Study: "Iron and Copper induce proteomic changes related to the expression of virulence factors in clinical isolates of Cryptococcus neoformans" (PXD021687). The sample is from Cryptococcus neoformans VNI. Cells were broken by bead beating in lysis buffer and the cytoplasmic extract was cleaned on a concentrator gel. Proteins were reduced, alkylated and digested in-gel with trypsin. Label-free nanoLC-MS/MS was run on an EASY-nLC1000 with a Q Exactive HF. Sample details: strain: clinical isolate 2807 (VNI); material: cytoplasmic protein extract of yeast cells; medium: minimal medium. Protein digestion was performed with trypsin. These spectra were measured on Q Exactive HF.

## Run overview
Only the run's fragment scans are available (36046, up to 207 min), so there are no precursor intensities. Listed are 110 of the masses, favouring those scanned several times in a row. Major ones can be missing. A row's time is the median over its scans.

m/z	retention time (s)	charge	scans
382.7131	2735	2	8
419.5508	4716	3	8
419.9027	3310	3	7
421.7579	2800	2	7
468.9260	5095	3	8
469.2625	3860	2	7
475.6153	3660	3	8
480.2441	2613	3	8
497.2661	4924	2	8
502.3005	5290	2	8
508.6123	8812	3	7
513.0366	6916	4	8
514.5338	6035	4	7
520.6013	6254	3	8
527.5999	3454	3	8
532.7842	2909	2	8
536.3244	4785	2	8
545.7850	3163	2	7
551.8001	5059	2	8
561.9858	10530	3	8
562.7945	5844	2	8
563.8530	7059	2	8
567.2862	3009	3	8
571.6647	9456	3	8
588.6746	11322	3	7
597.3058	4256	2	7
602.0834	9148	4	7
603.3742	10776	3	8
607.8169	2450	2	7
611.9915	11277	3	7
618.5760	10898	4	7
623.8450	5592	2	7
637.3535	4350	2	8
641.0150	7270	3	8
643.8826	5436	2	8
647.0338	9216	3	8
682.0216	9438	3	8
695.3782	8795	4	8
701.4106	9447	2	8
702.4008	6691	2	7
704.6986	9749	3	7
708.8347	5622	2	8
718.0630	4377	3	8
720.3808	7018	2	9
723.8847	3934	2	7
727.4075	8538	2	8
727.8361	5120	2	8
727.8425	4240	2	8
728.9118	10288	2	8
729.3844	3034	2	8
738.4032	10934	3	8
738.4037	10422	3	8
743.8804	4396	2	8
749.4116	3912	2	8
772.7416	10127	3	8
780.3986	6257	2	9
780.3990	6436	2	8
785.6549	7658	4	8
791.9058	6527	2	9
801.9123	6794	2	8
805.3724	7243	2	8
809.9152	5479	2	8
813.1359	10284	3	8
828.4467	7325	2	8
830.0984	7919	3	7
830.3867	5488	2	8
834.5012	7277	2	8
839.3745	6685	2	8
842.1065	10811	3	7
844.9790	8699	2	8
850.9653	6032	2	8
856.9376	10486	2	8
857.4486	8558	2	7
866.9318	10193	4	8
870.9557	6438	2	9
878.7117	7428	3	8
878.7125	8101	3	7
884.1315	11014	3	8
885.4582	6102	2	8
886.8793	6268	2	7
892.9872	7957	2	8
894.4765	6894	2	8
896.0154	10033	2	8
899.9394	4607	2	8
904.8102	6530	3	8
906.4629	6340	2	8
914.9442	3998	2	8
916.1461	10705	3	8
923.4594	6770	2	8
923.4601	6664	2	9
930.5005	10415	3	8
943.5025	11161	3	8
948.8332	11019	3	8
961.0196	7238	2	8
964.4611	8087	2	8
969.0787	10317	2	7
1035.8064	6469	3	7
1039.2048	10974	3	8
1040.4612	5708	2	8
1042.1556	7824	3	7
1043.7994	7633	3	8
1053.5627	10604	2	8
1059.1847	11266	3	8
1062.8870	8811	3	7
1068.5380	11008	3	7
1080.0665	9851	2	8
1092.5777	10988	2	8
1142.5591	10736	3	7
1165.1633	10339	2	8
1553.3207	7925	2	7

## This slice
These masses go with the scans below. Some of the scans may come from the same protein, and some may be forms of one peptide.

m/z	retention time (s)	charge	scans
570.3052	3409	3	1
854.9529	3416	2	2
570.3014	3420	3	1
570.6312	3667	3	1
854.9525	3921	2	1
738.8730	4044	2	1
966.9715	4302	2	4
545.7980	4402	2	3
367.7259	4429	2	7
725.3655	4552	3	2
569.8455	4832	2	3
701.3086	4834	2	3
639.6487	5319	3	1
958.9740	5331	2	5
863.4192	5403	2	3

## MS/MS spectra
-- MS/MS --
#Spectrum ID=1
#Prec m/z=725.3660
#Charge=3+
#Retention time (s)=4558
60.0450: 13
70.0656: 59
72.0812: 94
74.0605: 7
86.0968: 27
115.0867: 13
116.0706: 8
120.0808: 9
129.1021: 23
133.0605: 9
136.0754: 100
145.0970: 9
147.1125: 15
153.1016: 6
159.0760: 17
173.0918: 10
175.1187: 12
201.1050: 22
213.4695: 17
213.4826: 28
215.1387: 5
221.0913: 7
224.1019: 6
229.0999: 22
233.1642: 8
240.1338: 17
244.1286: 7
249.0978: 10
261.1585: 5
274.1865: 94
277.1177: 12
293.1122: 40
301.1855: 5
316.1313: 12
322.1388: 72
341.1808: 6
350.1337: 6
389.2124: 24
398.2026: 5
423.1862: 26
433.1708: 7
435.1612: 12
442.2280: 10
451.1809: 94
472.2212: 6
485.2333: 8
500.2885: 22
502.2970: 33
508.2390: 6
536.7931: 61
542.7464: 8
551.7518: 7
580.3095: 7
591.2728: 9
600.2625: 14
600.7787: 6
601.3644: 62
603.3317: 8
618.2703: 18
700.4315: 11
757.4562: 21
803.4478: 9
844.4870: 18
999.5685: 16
Likeliest peptide: EKASSDPGSVGSPMSGVVIDVR
Est. probability: 99%
Close rivals: none
Annotated peaks:
y2 274.1865
immonium V 72.0812
y5 601.3644
y10^2+ 536.7931
immonium P 70.0656
y4 502.2970
immonium L/I 86.0968
y3 389.2124
int PM-28 201.1050
int PM 229.0999
y7 757.4562
y8 844.4870
b6 618.2703
int AS 159.0760
b2-18 240.1338
b6-18 600.2625
immonium S 60.0450
int SPM 316.1313
y1 175.1187
y6 700.4315
b13-18^2+ 591.2728
b12-18^2+ 542.7464
b5-18 485.2333
b12^2+ 551.7518
int GSV 244.1286
y11^2+ 580.3095
int PMSGV 472.2212
int PGSV 341.1808
b11^2+ 508.2390
y5^2+ 301.1855
b4-18 398.2026

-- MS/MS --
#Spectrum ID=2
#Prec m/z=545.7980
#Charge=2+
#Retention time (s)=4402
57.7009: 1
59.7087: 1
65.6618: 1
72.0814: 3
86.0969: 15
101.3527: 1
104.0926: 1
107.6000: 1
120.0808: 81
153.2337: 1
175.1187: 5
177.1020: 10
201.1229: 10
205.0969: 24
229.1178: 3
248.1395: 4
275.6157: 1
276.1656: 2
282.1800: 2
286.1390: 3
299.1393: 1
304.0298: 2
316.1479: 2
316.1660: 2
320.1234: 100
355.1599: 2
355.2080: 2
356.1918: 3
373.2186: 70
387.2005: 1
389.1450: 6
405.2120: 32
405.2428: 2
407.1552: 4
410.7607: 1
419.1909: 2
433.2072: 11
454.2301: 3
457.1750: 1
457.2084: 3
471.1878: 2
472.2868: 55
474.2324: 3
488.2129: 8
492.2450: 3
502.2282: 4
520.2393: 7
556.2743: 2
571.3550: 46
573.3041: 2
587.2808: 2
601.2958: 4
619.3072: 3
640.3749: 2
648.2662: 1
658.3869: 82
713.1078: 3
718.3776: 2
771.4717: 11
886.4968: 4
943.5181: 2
Likeliest peptide: FGDLSVVPTR
Est. probability: 99%
Close rivals: none
Annotated peaks:
b3 320.1234
y6 658.3869
immonium F 120.0808
y3 373.2186
y4 472.2868
y5 571.3550
a4 405.2120
b2 205.0969
immonium L/I 86.0969
b4 433.2072
y7 771.4717
int LS 201.1229
a2 177.1020
b5 520.2393
y1 175.1187
b5-18 502.2282
b6-18 601.2958
y8 886.4968
b6 619.3072
int DL 229.1178
y3-17 356.1918
immonium V 72.0814
a5 492.2450
int GDL 286.1390
b7 718.3776
y9 943.5181
y3-18 355.2080
y6-18 640.3749
y2 276.1656
int DLS 316.1479

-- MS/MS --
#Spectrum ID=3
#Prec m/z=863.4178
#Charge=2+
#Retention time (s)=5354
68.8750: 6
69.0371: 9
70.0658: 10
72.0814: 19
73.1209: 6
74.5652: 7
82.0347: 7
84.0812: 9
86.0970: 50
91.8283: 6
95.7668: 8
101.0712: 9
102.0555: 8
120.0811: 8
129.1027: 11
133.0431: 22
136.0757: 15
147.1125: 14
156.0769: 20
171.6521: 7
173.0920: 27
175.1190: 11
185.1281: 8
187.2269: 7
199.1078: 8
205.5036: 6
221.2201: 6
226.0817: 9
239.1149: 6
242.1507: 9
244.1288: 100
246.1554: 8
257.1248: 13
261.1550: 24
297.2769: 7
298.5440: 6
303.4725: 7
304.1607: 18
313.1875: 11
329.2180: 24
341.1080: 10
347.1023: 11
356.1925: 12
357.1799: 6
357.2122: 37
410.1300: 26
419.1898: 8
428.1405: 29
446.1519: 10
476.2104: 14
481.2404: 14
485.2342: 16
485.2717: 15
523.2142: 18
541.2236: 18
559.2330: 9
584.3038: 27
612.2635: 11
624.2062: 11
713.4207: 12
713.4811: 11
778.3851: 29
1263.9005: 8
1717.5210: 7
Likeliest peptide: ENDSIAQGDLVVEVTH
Est. probability: 90%
Close rivals: none
Annotated peaks:
immonium L/I 86.0970
b4-18 428.1405
y5 584.3038
y1 156.0769
immonium V 72.0814
b5-18 541.2236
y4 485.2342
y2 257.1248
y3 356.1925
b6-18 612.2635
int IAQ 313.1875
b4 446.1519
b3-18 341.1080
immonium Q 101.0712
b2-18 226.0817
b5 559.2330
a1 102.0555
y2-18 239.1149

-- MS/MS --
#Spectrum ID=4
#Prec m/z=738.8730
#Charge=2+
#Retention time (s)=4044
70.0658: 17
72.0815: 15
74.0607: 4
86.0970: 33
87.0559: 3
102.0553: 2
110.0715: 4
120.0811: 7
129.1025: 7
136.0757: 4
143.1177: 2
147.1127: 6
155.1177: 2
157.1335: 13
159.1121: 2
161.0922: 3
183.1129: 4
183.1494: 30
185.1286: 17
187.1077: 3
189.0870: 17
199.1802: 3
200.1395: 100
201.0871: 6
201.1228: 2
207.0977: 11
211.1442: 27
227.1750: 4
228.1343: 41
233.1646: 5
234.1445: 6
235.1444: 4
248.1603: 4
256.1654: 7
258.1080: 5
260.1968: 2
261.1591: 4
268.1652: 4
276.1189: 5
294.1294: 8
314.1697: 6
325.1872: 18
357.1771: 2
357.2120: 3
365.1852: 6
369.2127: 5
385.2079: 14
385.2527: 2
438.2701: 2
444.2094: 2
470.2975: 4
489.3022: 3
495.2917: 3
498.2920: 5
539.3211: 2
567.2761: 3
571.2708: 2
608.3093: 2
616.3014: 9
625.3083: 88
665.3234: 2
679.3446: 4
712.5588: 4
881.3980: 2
Likeliest peptide: NLPIGTSDAGSVMSK
Est. probability: 99%
Close rivals: none
Annotated peaks:
a2 200.1395
y13^2+ 625.3083
b2 228.1343
immonium L/I 86.0970
int LP-28 183.1494
int LP 211.1442
b3 325.1872
int TS 189.0870
immonium P 70.0658
immonium V 72.0815
y13-18^2+ 616.3014
y1-18 129.1025
y1 147.1127
y3 365.1852
y2 234.1445
int PIGT 369.2127
immonium T 74.0607
int PIG 268.1652
y7 679.3446
a1 87.0559
int TS-28 161.0922
int SV 187.1077
b5 495.2917
y9 881.3980
b4 438.2701
int PIGTSD 571.2708
y6 608.3093
int SV-28 159.1121

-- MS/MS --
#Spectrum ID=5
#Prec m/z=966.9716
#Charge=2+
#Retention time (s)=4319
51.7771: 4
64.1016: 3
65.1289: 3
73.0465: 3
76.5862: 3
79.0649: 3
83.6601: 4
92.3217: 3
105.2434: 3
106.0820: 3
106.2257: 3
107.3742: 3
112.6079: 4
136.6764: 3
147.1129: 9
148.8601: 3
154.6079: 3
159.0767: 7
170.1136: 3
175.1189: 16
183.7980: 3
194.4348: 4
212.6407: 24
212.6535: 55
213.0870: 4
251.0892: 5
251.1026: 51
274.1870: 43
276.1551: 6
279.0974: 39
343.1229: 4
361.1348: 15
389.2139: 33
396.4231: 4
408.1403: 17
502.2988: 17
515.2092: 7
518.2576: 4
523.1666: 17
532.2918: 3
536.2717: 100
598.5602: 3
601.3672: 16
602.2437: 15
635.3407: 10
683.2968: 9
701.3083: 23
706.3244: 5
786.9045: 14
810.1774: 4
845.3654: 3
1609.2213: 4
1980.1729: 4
Relative to scan 1, the neutral mass is about 241.15 Da lighter. Shared peaks include scan 1's y1, y2, y3, y4 and y5.
Likeliest peptide: ASSDPGSVGSPM[Oxidation]SGVVIDVR
Est. probability: 99%
Close rivals: none
Annotated peaks:
y2 274.1870
y3 389.2139
b8 701.3083
y4 502.2988
y5 601.3672
y1 175.1189
b7 602.2437
b4 361.1348
y16^2+ 786.9045
b8-18 683.2968
b6 515.2092
b2 159.0767
int DP 213.0870
b4-18 343.1229
b10 845.3654

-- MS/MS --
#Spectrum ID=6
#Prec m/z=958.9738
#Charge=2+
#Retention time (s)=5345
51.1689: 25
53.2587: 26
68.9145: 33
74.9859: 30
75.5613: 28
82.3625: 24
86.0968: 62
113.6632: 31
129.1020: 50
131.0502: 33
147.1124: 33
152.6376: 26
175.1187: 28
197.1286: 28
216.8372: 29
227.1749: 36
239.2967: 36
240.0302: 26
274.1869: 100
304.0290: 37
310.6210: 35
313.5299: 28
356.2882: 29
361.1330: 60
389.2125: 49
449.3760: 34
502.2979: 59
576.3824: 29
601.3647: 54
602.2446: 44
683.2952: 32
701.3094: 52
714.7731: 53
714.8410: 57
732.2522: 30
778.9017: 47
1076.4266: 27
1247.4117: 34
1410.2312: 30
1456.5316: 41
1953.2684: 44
Compared with scan 5, the neutral mass is about 16.00 Da lighter. Recurring here: scan 5's b4, b7, b8, y1, y2, y3, y4 and y5. Moved by the same mass, divided by the ion's charge: that scan's y16^2+ to 778.9017.
Likeliest peptide: ASSDPGSVGSPMSGVVIDVR
Est. probability: 90%
Close rivals: none
Annotated peaks:
y2 274.1869
immonium L/I 86.0968
b4 361.1330
y4 502.2979
y5 601.3647
b8 701.3094
y3 389.2125
y16^2+ 778.9017
b7 602.2446
b8-18 683.2952
y1 175.1187

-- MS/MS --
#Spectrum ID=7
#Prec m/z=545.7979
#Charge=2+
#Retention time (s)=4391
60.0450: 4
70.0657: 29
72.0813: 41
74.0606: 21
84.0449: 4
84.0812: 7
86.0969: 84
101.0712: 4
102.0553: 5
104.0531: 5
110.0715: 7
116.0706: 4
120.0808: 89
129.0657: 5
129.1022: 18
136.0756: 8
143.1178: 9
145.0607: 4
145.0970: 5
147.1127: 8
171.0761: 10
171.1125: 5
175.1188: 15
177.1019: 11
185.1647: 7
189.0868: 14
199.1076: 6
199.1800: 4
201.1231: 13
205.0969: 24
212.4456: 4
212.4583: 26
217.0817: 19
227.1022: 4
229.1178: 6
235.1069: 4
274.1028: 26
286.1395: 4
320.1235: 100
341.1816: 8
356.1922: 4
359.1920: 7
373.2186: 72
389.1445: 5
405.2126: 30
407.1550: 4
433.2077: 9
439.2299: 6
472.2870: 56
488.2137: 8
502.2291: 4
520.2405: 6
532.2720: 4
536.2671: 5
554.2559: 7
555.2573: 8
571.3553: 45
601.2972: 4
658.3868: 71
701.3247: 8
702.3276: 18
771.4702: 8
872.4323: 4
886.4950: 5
The same precursor as scan 2 and at about the same time. The peaks in common include that scan's b5, y1, y3, y4, y5, y6, y7 and y8.
Likeliest peptide: FGDLSVVPTR
Est. probability: 99%
Close rivals: none
Annotated peaks:
b3 320.1235
immonium F 120.0808
immonium L/I 86.0969
y3 373.2186
y6 658.3868
y4 472.2870
y5 571.3553
immonium V 72.0813
a4 405.2126
immonium P 70.0657
b2 205.0969
immonium T 74.0606
y1 175.1188
int LS 201.1231
a2 177.1019
b4 433.2077
y7 771.4702
b5 520.2405
int PT 199.1076
int DL 229.1178
int PT-28 171.1125
y8 886.4950
y3-17 356.1922
b5-18 502.2291
immonium S 60.0450
b6-18 601.2972
int GDL 286.1395
Apparently also in the isolation window: TDGLFDYTR, charge 2, m/z 544.26; its peaks: b2 217.0817, b3 274.1028, y3 439.2299, y4 554.2559, y5 701.3247

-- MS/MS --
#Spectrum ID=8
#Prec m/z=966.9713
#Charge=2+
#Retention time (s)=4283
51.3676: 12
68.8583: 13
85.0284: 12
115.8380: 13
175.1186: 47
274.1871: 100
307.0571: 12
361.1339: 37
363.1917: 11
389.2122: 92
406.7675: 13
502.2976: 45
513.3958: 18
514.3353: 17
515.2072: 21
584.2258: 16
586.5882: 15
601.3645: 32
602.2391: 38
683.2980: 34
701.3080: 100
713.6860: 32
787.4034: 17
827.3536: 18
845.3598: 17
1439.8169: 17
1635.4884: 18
Same precursor as scan 5. Shared peaks include that scan's b7, b8, b10, y1, y2, y3, y4 and y5.
Likeliest peptide: ASSDPGSVGSPM[Oxidation]SGVVIDVR
Est. probability: 99%
Close rivals: none
Annotated peaks:
b8 701.3080
y2 274.1871
y3 389.2122
y1 175.1186
y4 502.2976
b7 602.2391
b4 361.1339
b8-18 683.2980
y5 601.3645
b6 515.2072
b10-18 827.3536
b10 845.3598
b7-18 584.2258

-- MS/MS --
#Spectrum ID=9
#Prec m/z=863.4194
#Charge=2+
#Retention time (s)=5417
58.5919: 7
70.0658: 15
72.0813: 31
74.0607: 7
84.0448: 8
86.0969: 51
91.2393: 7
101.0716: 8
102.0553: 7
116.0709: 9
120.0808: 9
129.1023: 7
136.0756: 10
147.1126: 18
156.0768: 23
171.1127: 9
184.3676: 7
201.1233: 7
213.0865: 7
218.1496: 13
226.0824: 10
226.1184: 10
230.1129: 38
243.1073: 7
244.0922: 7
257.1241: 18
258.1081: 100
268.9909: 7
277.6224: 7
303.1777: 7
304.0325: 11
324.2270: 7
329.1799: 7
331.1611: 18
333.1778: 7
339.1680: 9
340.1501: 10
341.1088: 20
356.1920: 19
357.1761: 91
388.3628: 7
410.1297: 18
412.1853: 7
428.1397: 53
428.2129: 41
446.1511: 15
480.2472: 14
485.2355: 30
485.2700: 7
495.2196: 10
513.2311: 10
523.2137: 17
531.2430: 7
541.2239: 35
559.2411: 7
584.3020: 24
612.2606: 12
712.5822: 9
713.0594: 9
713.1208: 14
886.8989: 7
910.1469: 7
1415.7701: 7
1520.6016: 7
Same precursor as scan 3. Shared peaks include that scan's b4, y1, y2, y3, y4 and y5.
Likeliest peptide: ENDSIAQGDLVVEVTH
Est. probability: 99%
Close rivals: none
Annotated peaks:
b4-18 428.1397
immonium L/I 86.0969
b5-18 541.2239
immonium V 72.0813
y4 485.2355
y5 584.3020
y1 156.0768
b3-18 341.1088
y3 356.1920
y2 257.1241
b4 446.1511
b6-18 612.2606
b2-18 226.0824
immonium Q 101.0716
immonium E-18 84.0448
b2 244.0922
immonium T 74.0607
a1 102.0553

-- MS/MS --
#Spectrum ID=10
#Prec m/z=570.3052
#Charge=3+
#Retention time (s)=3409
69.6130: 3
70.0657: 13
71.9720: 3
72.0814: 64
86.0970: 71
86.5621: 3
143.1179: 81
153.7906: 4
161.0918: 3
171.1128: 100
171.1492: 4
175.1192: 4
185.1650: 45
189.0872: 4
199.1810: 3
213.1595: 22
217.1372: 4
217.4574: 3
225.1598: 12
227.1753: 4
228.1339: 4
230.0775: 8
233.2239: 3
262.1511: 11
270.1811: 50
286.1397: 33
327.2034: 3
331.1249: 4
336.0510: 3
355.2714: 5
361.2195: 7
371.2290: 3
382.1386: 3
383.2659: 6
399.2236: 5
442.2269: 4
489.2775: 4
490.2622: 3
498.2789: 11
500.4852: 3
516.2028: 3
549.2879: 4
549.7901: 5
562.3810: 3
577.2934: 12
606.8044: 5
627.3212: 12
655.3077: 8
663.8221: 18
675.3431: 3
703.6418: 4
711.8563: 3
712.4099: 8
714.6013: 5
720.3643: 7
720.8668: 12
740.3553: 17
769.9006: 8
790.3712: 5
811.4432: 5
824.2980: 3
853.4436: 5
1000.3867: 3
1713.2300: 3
Likeliest peptide: AVVINDTNAAIEHVSR
Est. probability: 99%
Close rivals: none
Annotated peaks:
b2 171.1128
a2 143.1179
immonium L/I 86.0970
immonium V 72.0814
b3 270.1811
int VI-28 185.1650
int VI 213.1595
y12^2+ 663.8221
y5 627.3212
y13^2+ M+1 720.8668
y4 498.2789
y2 262.1511
int ND 230.0775
y14^2+ 769.9006
y12-17^2+ 655.3077
y3 361.2195
y13^2+ 720.3643
b4 383.2659
y10^2+ M+1 549.7901
y7 811.4432
y11^2+ 606.8044
a4 355.2714
y1 175.1192
int VIND 442.2269
int IN 228.1339
int NDT 331.1249
y10^2+ 549.2879
y13-17^2+ 711.8563
int VIN 327.2034

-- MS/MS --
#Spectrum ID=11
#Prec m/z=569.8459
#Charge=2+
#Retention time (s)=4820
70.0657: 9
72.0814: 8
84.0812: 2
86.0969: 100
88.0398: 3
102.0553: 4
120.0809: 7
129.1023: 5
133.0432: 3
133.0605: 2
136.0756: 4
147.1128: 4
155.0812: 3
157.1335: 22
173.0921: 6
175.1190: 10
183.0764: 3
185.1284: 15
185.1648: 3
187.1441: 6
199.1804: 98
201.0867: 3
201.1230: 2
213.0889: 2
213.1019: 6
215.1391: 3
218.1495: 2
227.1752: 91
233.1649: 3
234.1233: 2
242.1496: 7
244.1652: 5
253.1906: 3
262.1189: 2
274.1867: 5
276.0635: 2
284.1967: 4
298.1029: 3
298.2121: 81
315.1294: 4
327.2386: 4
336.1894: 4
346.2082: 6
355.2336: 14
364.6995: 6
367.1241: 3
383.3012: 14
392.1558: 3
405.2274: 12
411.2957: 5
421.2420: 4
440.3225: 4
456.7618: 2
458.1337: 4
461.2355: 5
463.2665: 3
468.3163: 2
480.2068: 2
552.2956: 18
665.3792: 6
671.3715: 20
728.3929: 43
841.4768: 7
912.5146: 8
Likeliest peptide: LLAIGPLDQAK
Est. probability: 99%
Close rivals: none
Annotated peaks:
immonium L/I 86.0969
a2 199.1804
b2 227.1752
b3 298.2121
y7 728.3929
int LA-28 157.1335
y6 671.3715
int LA 185.1284
int LAIG 355.2336
a4 383.3012
immonium P 70.0657
y9 912.5146
y8 841.4768
int AIG 242.1496
y3 346.2082
y7^2+ 364.6995
y1-18 129.1023
b4 411.2957
y4 461.2355
int DQA 315.1294
a5 440.3225
y8^2+ 421.2420
y1 147.1128
y6^2+ 336.1894
immonium D 88.0398
int GP 155.0812
b5 468.3163
immonium K-17 84.0812
y9^2+ 456.7618
y2 218.1495
y2-17 201.1230

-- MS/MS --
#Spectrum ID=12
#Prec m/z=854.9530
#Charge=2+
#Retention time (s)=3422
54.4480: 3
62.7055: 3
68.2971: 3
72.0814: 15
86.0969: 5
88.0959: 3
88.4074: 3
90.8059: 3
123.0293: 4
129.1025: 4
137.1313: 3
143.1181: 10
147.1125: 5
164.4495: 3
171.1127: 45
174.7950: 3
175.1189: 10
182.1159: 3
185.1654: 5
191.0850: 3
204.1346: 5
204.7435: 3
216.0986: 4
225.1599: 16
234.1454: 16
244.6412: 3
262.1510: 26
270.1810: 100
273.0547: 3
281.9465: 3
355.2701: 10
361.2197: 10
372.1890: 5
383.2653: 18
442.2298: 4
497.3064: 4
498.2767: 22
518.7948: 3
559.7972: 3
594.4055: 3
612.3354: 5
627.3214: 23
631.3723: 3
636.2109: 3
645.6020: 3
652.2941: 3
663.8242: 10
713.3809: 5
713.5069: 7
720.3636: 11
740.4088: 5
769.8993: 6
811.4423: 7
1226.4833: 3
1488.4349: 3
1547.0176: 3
The same neutral mass as scan 10, at another charge and at about the same time. The peaks in common include scan 10's y2, y3, y4, y5, y7, y12^2+, y13^2+ and y14^2+.
Likeliest peptide: AVVINDTNAAIEHVSR
Est. probability: 99%
Close rivals: none
Annotated peaks:
b3 270.1810
b2 171.1127
y2 262.1510
y5 627.3214
y4 498.2767
b4 383.2653
immonium V 72.0814
y13^2+ 720.3636
y3 361.2197
a2 143.1181
y1 175.1189
a4 355.2701
y12^2+ 663.8242
y7 811.4423
y14^2+ 769.8993
y6 740.4088
immonium L/I 86.0969
b7 713.3809
b6 612.3354
int TN 216.0986
b5 497.3064
int VIND 442.2298

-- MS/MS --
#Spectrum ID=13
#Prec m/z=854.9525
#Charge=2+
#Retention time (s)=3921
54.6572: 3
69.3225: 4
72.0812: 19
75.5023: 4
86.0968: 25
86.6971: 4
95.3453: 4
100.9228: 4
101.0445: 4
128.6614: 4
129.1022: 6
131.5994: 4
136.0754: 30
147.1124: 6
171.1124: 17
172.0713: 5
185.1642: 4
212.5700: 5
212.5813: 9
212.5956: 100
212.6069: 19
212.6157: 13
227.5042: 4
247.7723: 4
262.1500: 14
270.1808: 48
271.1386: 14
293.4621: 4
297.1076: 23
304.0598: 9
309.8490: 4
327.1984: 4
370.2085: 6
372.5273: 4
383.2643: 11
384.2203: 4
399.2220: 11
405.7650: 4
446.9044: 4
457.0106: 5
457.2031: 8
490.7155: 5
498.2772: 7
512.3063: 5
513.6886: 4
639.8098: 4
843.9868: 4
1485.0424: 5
The same precursor as scan 12, but 8 min later. Recurring here: scan 12's b2, b3, b4, y2 and y4.
Likeliest peptide: AVVINDTNAAIEHVSR
Est. probability: 90%
Close rivals: none
Annotated peaks:
b3 270.1808
immonium L/I 86.0968
immonium V 72.0812
b2 171.1124
y2 262.1500
b4 383.2643
y4 498.2772
int NAAI 370.2085

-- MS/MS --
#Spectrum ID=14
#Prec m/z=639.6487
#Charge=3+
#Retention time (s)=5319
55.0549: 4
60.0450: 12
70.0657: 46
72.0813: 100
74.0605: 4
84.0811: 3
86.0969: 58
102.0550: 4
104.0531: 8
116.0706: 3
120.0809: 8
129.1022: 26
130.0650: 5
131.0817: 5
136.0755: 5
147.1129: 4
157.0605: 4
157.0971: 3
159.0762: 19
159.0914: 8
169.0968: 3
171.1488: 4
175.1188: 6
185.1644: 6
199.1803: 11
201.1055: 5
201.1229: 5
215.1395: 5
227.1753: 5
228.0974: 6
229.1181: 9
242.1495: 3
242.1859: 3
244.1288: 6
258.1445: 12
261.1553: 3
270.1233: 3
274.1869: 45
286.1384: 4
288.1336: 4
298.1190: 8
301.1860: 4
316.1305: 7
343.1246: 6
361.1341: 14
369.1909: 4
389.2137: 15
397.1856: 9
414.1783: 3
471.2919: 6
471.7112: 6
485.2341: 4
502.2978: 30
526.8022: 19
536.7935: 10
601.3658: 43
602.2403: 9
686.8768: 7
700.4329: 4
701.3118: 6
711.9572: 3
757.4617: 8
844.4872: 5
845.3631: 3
The same neutral mass as scan 6, at another charge and at about the same time. Shared peaks include scan 6's b4, b7, b8, y1, y2, y3, y4 and y5.
Likeliest peptide: ASSDPGSVGSPMSGVVIDVR
Est. probability: 99%
Close rivals: none
Annotated peaks:
immonium V 72.0813
immonium L/I 86.0969
immonium P 70.0657
y2 274.1869
y5 601.3658
y4 502.2978
int VG-28 129.1022
b2 159.0762
y3 389.2137
b4 361.1341
immonium S 60.0450
y10^2+ 536.7935
int ID 229.1181
b7 602.2403
immonium M 104.0531
y7 757.4617
int SPM-18 298.1190
int SPM 316.1305
y1 175.1188
b3-18 228.0974
int GSV 244.1288
b8 701.3118
b4-18 343.1246
y8 844.4872
int ID-28 201.1229
a2 131.0817
y6 700.4329
y5^2+ 301.1860
int PGSVGS 485.2341
b10 845.3631
int VG 157.0971

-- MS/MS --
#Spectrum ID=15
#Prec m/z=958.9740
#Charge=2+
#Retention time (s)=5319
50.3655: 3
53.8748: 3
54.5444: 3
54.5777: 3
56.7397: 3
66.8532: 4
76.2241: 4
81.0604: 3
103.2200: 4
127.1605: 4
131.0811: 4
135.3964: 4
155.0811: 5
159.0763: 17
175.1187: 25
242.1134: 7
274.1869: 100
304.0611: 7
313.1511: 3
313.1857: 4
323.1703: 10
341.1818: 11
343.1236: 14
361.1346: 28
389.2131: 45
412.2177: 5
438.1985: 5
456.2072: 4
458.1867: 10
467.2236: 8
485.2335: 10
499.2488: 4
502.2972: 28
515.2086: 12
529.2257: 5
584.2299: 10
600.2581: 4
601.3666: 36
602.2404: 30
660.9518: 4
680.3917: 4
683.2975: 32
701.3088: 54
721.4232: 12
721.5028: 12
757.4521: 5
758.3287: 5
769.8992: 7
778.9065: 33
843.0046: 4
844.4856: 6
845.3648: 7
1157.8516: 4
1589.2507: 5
The same precursor as scan 6 and at about the same time. The peaks in common include scan 6's b7, b8, y1, y2, y3, y4, y5 and y16^2+.
Likeliest peptide: ASSDPGSVGSPMSGVVIDVR
Est. probability: 99%
Close rivals: none
Annotated peaks:
y2 274.1869
b8 701.3088
y3 389.2131
y5 601.3666
y16^2+ 778.9065
b8-18 683.2975
b7 602.2404
y4 502.2972
b4 361.1346
y1 175.1187
b2 159.0763
b4-18 343.1236
b6 515.2086
int PGSV 341.1818
b7-18 584.2299
b5 458.1867
int PGSVGS 485.2335
b10 845.3648
int PGS 242.1134
y16-18^2+ 769.8992
y8 844.4856
b9 758.3287
int PG 155.0811
y7 757.4521
a2 131.0811

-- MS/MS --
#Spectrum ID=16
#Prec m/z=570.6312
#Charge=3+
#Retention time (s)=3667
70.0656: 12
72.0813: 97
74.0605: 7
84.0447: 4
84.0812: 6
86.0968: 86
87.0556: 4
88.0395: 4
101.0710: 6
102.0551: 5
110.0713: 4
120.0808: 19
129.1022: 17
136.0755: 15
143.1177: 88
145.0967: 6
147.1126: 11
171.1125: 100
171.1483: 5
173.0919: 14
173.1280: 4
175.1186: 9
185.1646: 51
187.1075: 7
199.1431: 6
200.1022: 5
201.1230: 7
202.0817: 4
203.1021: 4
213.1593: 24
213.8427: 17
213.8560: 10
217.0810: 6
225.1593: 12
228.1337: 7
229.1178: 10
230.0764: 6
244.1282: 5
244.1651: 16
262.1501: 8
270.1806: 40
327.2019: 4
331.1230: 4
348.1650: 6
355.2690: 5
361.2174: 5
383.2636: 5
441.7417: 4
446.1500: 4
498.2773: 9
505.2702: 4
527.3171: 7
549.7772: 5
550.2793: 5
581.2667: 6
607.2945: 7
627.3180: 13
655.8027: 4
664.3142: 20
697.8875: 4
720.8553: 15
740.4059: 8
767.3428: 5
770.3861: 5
Compared with scan 10, the neutral mass is about 0.98 Da heavier. The peaks in common include scan 10's b2, b3, b4, y1, y2, y3, y4 and y5. Shifted by that mass, divided by the ion's charge: scan 10's y10^2+ to 549.7772, y11^2+ to 607.2945, y12^2+ to 664.3142, y13^2+ to 720.8553, y14^2+ to 770.3861.
Likeliest peptide: AVVINDTN[Deamidated]AAIEHVSR
Est. probability: 95%
Close rivals: none
Annotated peaks:
b2 171.1125
immonium V 72.0813
a2 143.1177
immonium L/I 86.0968
int VI-28 185.1646
b3 270.1806
int VI 213.1593
y12^2+ 664.3142
y13^2+ 720.8553
y5 627.3180
y1 175.1186
y4 498.2773
y2 262.1501
y6 740.4059
immonium T 74.0605
y11^2+ 607.2945
int VS 187.1075
int IN 228.1337
int DT 217.0810
int VV 199.1431
int ND 230.0764
y14^2+ 770.3861
y10^2+ M+1 550.2793
a4 355.2690
int VV-28 171.1483
y10^2+ 549.7772
immonium E 102.0551
y3 361.2174
b4 383.2636
int NDT 331.1230
immonium N 87.0556
int NDTN[Deamidated] 446.1500
y8^2+ 441.7417
immonium E-18 84.0447
int ND-28 202.0817
immonium D 88.0395
y12-17^2+ 655.8027
int VIN 327.2019
immonium H 110.0713

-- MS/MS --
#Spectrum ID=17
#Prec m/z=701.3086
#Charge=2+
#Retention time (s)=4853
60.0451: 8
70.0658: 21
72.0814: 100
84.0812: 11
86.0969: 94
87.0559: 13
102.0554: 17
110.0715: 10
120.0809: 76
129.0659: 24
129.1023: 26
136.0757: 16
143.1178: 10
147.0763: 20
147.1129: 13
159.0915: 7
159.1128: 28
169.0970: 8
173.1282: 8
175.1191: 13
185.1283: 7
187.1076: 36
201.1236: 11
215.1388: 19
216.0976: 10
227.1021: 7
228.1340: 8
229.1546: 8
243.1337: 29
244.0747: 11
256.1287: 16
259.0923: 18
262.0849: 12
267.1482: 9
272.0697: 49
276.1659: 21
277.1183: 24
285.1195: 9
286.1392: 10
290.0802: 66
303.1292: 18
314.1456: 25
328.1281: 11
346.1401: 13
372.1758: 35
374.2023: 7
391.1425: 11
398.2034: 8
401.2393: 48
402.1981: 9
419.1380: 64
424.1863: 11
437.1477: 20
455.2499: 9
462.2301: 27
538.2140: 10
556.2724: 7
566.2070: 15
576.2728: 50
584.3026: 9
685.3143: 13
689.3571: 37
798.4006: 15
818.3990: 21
Likeliest peptide: EC[Carbamidomethyl]FFELNGETR
Est. probability: 99%
Close rivals: none
Annotated peaks:
immonium L/I 86.0969
immonium F 120.0809
b2 290.0802
b3-18 419.1380
y5 576.2728
b2-18 272.0697
y6 689.3571
int EL 243.1337
y4 462.2301
int FE 277.1183
y7 818.3990
y2 276.1659
b3 437.1477
int EL-28 215.1388
a1 102.0554
b4-18 566.2070
y1 175.1191
immonium N 87.0559
a2 262.0849
int FFE 424.1863
int LN 228.1340

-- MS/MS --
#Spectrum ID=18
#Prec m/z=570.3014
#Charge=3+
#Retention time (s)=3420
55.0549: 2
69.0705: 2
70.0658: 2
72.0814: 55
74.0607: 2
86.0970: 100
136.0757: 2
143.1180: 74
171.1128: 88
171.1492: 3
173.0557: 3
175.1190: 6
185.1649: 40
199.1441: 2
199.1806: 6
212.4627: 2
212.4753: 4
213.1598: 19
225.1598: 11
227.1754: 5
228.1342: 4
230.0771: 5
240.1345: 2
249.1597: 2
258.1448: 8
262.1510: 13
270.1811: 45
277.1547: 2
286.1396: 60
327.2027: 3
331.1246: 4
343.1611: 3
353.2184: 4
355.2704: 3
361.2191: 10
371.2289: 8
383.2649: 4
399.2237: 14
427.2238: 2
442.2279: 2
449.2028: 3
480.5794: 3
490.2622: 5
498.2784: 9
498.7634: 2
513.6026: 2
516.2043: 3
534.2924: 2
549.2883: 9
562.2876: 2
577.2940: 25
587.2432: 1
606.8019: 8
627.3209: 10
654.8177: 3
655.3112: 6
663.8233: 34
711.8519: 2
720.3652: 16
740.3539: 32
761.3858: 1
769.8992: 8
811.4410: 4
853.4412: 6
The same neutral mass as scan 13, in a different charge state, but 8 min earlier. Shared peaks include that scan's b2, b3, b4, y2 and y4.
Likeliest peptide: AVVINDTNAAIEHVSR
Est. probability: 90%
Close rivals: none
Annotated peaks:
immonium L/I 86.0970
b2 171.1128
a2 143.1180
immonium V 72.0814
b3 270.1811
int VI-28 185.1649
y12^2+ 663.8233
int VI 213.1598
y13^2+ 720.3652
y2 262.1510
y5 627.3209
y3 361.2191
y4 498.2784
y10^2+ 549.2883
y11^2+ 606.8019
y14^2+ 769.8992
y12-17^2+ 655.3112
y1 175.1190
int ND 230.0771
y7 811.4410
int IN 228.1342
b4 383.2649
int NDT 331.1246
int VV-28 171.1492
a4 355.2704
int IND 343.1611
int VIN 327.2027
y12-18^2+ 654.8177
y13^3+ 480.5794
int VV 199.1441
y13-17^2+ 711.8519
y9^2+ 498.7634
int VIND 442.2279
y14^3+ 513.6026
immonium T 74.0607
y14-17^2+ 761.3858

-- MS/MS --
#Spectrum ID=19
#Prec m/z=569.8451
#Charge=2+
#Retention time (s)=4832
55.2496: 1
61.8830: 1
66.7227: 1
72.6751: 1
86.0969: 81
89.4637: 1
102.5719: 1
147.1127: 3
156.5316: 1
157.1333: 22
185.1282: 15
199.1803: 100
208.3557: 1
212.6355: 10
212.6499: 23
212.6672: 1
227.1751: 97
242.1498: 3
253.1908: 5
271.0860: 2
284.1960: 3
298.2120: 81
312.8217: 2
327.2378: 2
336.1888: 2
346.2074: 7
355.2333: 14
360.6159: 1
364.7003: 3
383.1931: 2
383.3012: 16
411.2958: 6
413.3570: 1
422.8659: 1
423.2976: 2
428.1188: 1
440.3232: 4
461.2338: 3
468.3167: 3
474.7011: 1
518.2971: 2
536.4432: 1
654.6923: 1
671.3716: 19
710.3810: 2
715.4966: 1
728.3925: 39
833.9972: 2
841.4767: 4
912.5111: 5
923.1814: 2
The same precursor as scan 11 and at about the same time. Recurring here: scan 11's y3, y4, y6, y6^2+, y7, y7^2+, y8 and y9.
Likeliest peptide: LLAIGPLDQAK
Est. probability: 99%
Close rivals: none
Annotated peaks:
a2 199.1803
b2 227.1751
immonium L/I 86.0969
b3 298.2120
y7 728.3925
int LA-28 157.1333
y6 671.3716
a4 383.3012
int LA 185.1282
int LAIG 355.2333
y3 346.2074
b4 411.2958
y9 912.5111
a5 440.3232
y8 841.4767
y7^2+ 364.7003
b5 468.3167
int AIG 242.1498
y4 461.2338
y1 147.1127
y6^2+ 336.1888
y7-18 710.3810
int GPLD 383.1931

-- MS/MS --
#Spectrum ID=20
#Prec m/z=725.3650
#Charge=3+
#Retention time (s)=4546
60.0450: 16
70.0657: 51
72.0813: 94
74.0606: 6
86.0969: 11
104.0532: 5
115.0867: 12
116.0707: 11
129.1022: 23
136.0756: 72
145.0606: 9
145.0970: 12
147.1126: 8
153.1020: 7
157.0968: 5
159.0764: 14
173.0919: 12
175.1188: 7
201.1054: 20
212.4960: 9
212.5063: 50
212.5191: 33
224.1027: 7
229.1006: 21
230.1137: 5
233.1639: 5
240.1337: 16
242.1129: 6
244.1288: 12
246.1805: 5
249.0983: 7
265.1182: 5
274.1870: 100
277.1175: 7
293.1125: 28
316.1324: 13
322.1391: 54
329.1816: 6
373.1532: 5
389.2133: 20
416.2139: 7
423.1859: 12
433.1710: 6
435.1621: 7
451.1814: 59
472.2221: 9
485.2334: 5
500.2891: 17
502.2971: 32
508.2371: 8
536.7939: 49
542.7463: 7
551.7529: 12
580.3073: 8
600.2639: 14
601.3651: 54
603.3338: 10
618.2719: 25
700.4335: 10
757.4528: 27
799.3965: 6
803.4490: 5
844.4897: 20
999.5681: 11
The same precursor as scan 1 and at about the same time. Recurring here: scan 1's y3, y4, y5, y6, y7, y8, y10^2+ and y11^2+.
Likeliest peptide: EKASSDPGSVGSPMSGVVIDVR
Est. probability: 99%
Close rivals: none
Annotated peaks:
y2 274.1870
immonium V 72.0813
y5 601.3651
immonium P 70.0657
y10^2+ 536.7939
y4 502.2971
y7 757.4528
b6 618.2719
int VG-28 129.1022
int PM 229.1006
int PM-28 201.1054
y3 389.2133
y8 844.4897
immonium S 60.0450
b2-18 240.1337
b6-18 600.2639
int SPM 316.1324
int GSV 244.1288
b12^2+ 551.7529
immonium L/I 86.0969
y6 700.4335
int GS 145.0606
int PMSGV 472.2221
b11^2+ 508.2371
y11^2+ 580.3073
int PGS-18 224.1027
y1 175.1188
b12-18^2+ 542.7463
b4 416.2139
int PGS 242.1129
b3 329.1816
int VG 157.0968
int GSPM 373.1532
b5-18 485.2334
immonium M 104.0532
Apparently also in the isolation window: TGYEPVTVEEVVK, charge 2, m/z 725.38; its peaks: y1 147.1126, b2 159.0764, y2 246.1805, b3 322.1391, b4 451.1814, y5 603.3338, y7 803.4490, y9 999.5681

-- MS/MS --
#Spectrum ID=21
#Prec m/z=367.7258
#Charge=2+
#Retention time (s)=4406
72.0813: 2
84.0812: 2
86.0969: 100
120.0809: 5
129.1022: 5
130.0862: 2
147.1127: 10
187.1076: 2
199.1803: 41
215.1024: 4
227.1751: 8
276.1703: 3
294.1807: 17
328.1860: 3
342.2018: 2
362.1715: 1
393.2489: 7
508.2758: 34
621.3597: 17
Likeliest peptide: no confident match

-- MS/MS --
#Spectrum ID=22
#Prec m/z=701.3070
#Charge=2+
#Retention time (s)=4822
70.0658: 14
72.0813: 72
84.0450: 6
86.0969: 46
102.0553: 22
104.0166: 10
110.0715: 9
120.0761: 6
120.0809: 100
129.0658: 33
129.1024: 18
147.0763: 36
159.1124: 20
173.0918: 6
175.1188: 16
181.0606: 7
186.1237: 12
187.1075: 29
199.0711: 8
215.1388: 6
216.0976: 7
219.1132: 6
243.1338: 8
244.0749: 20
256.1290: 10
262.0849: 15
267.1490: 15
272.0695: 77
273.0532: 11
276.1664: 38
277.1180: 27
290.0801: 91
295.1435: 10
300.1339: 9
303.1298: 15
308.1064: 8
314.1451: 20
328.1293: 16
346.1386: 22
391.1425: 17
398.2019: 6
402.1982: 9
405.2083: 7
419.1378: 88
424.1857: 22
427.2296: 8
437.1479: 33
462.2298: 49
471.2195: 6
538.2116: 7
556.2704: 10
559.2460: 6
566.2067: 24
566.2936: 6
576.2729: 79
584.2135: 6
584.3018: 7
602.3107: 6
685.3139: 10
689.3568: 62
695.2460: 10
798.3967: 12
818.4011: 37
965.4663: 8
The same precursor as scan 17. The peaks in common include that scan's b2, b3, y1, y2, y4, y5, y6 and y7.
Likeliest peptide: EC[Carbamidomethyl]FFELNGETR
Est. probability: 99%
Close rivals: none
Annotated peaks:
immonium F 120.0809
b2 290.0801
b3-18 419.1378
y5 576.2729
b2-18 272.0695
y6 689.3568
y4 462.2298
immonium L/I 86.0969
y2 276.1664
y7 818.4011
b3 437.1479
int FE 277.1180
b4-18 566.2067
a1 102.0553
int FFE 424.1857
y1 175.1188
int FF-28 267.1490
a2 262.0849
int FF 295.1435
b5-18 695.2460
int EL 243.1338
y8 965.4663
int C[Carbamidomethyl]F 308.1064
y3 405.2083
int EL-28 215.1388
b4 584.2135
immonium E-18 84.0450
y5-17 559.2460

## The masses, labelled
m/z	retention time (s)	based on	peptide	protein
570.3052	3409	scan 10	AVVINDTNAAIEHVSR	Pyruvate carboxylase (J9VP17)
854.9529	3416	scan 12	AVVINDTNAAIEHVSR	Pyruvate carboxylase (J9VP17)
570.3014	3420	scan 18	AVVINDTNAAIEHVSR	Pyruvate carboxylase (J9VP17)
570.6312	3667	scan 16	AVVINDTN[Deamidated]AAIEHVSR	Pyruvate carboxylase (J9VP17)
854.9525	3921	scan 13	AVVINDTNAAIEHVSR	Pyruvate carboxylase (J9VP17)
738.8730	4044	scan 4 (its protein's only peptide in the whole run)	NLPIGTSDAGSVMSK	glucan endo-1,3-beta-D-glucosidase (J9W0T8) (rests on one peptide)
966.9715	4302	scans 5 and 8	ASSDPGSVGSPM[Oxidation]SGVVIDVR	Pyruvate carboxylase (J9VP17)
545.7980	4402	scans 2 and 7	FGDLSVVPTR	Pyruvate carboxylase (J9VP17)
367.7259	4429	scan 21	unknown	-
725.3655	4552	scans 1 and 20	EKASSDPGSVGSPMSGVVIDVR	Pyruvate carboxylase (J9VP17)
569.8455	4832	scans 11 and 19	LLAIGPLDQAK	Pyruvate carboxylase (J9VP17)
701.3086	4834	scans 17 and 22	EC[Carbamidomethyl]FFELNGETR	Pyruvate carboxylase (J9VP17)
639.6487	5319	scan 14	ASSDPGSVGSPMSGVVIDVR	Pyruvate carboxylase (J9VP17)
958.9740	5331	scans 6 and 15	ASSDPGSVGSPMSGVVIDVR	Pyruvate carboxylase (J9VP17)
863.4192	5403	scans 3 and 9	ENDSIAQGDLVVEVTH	Pyruvate carboxylase (J9VP17)

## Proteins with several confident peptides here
- Scans 1, 2, 3, 5, 6, 7, 8, 9, 10, 11, 12, 13, 14, 15, 16, 17, 18, 19, 20 and 22: 7 peptides of Pyruvate carboxylase (CNAG_05907, J9VP17). These scans cover residues 1051-1060, 1086-1096, 1100-1148 and 1188-1203 of its 1203 residues.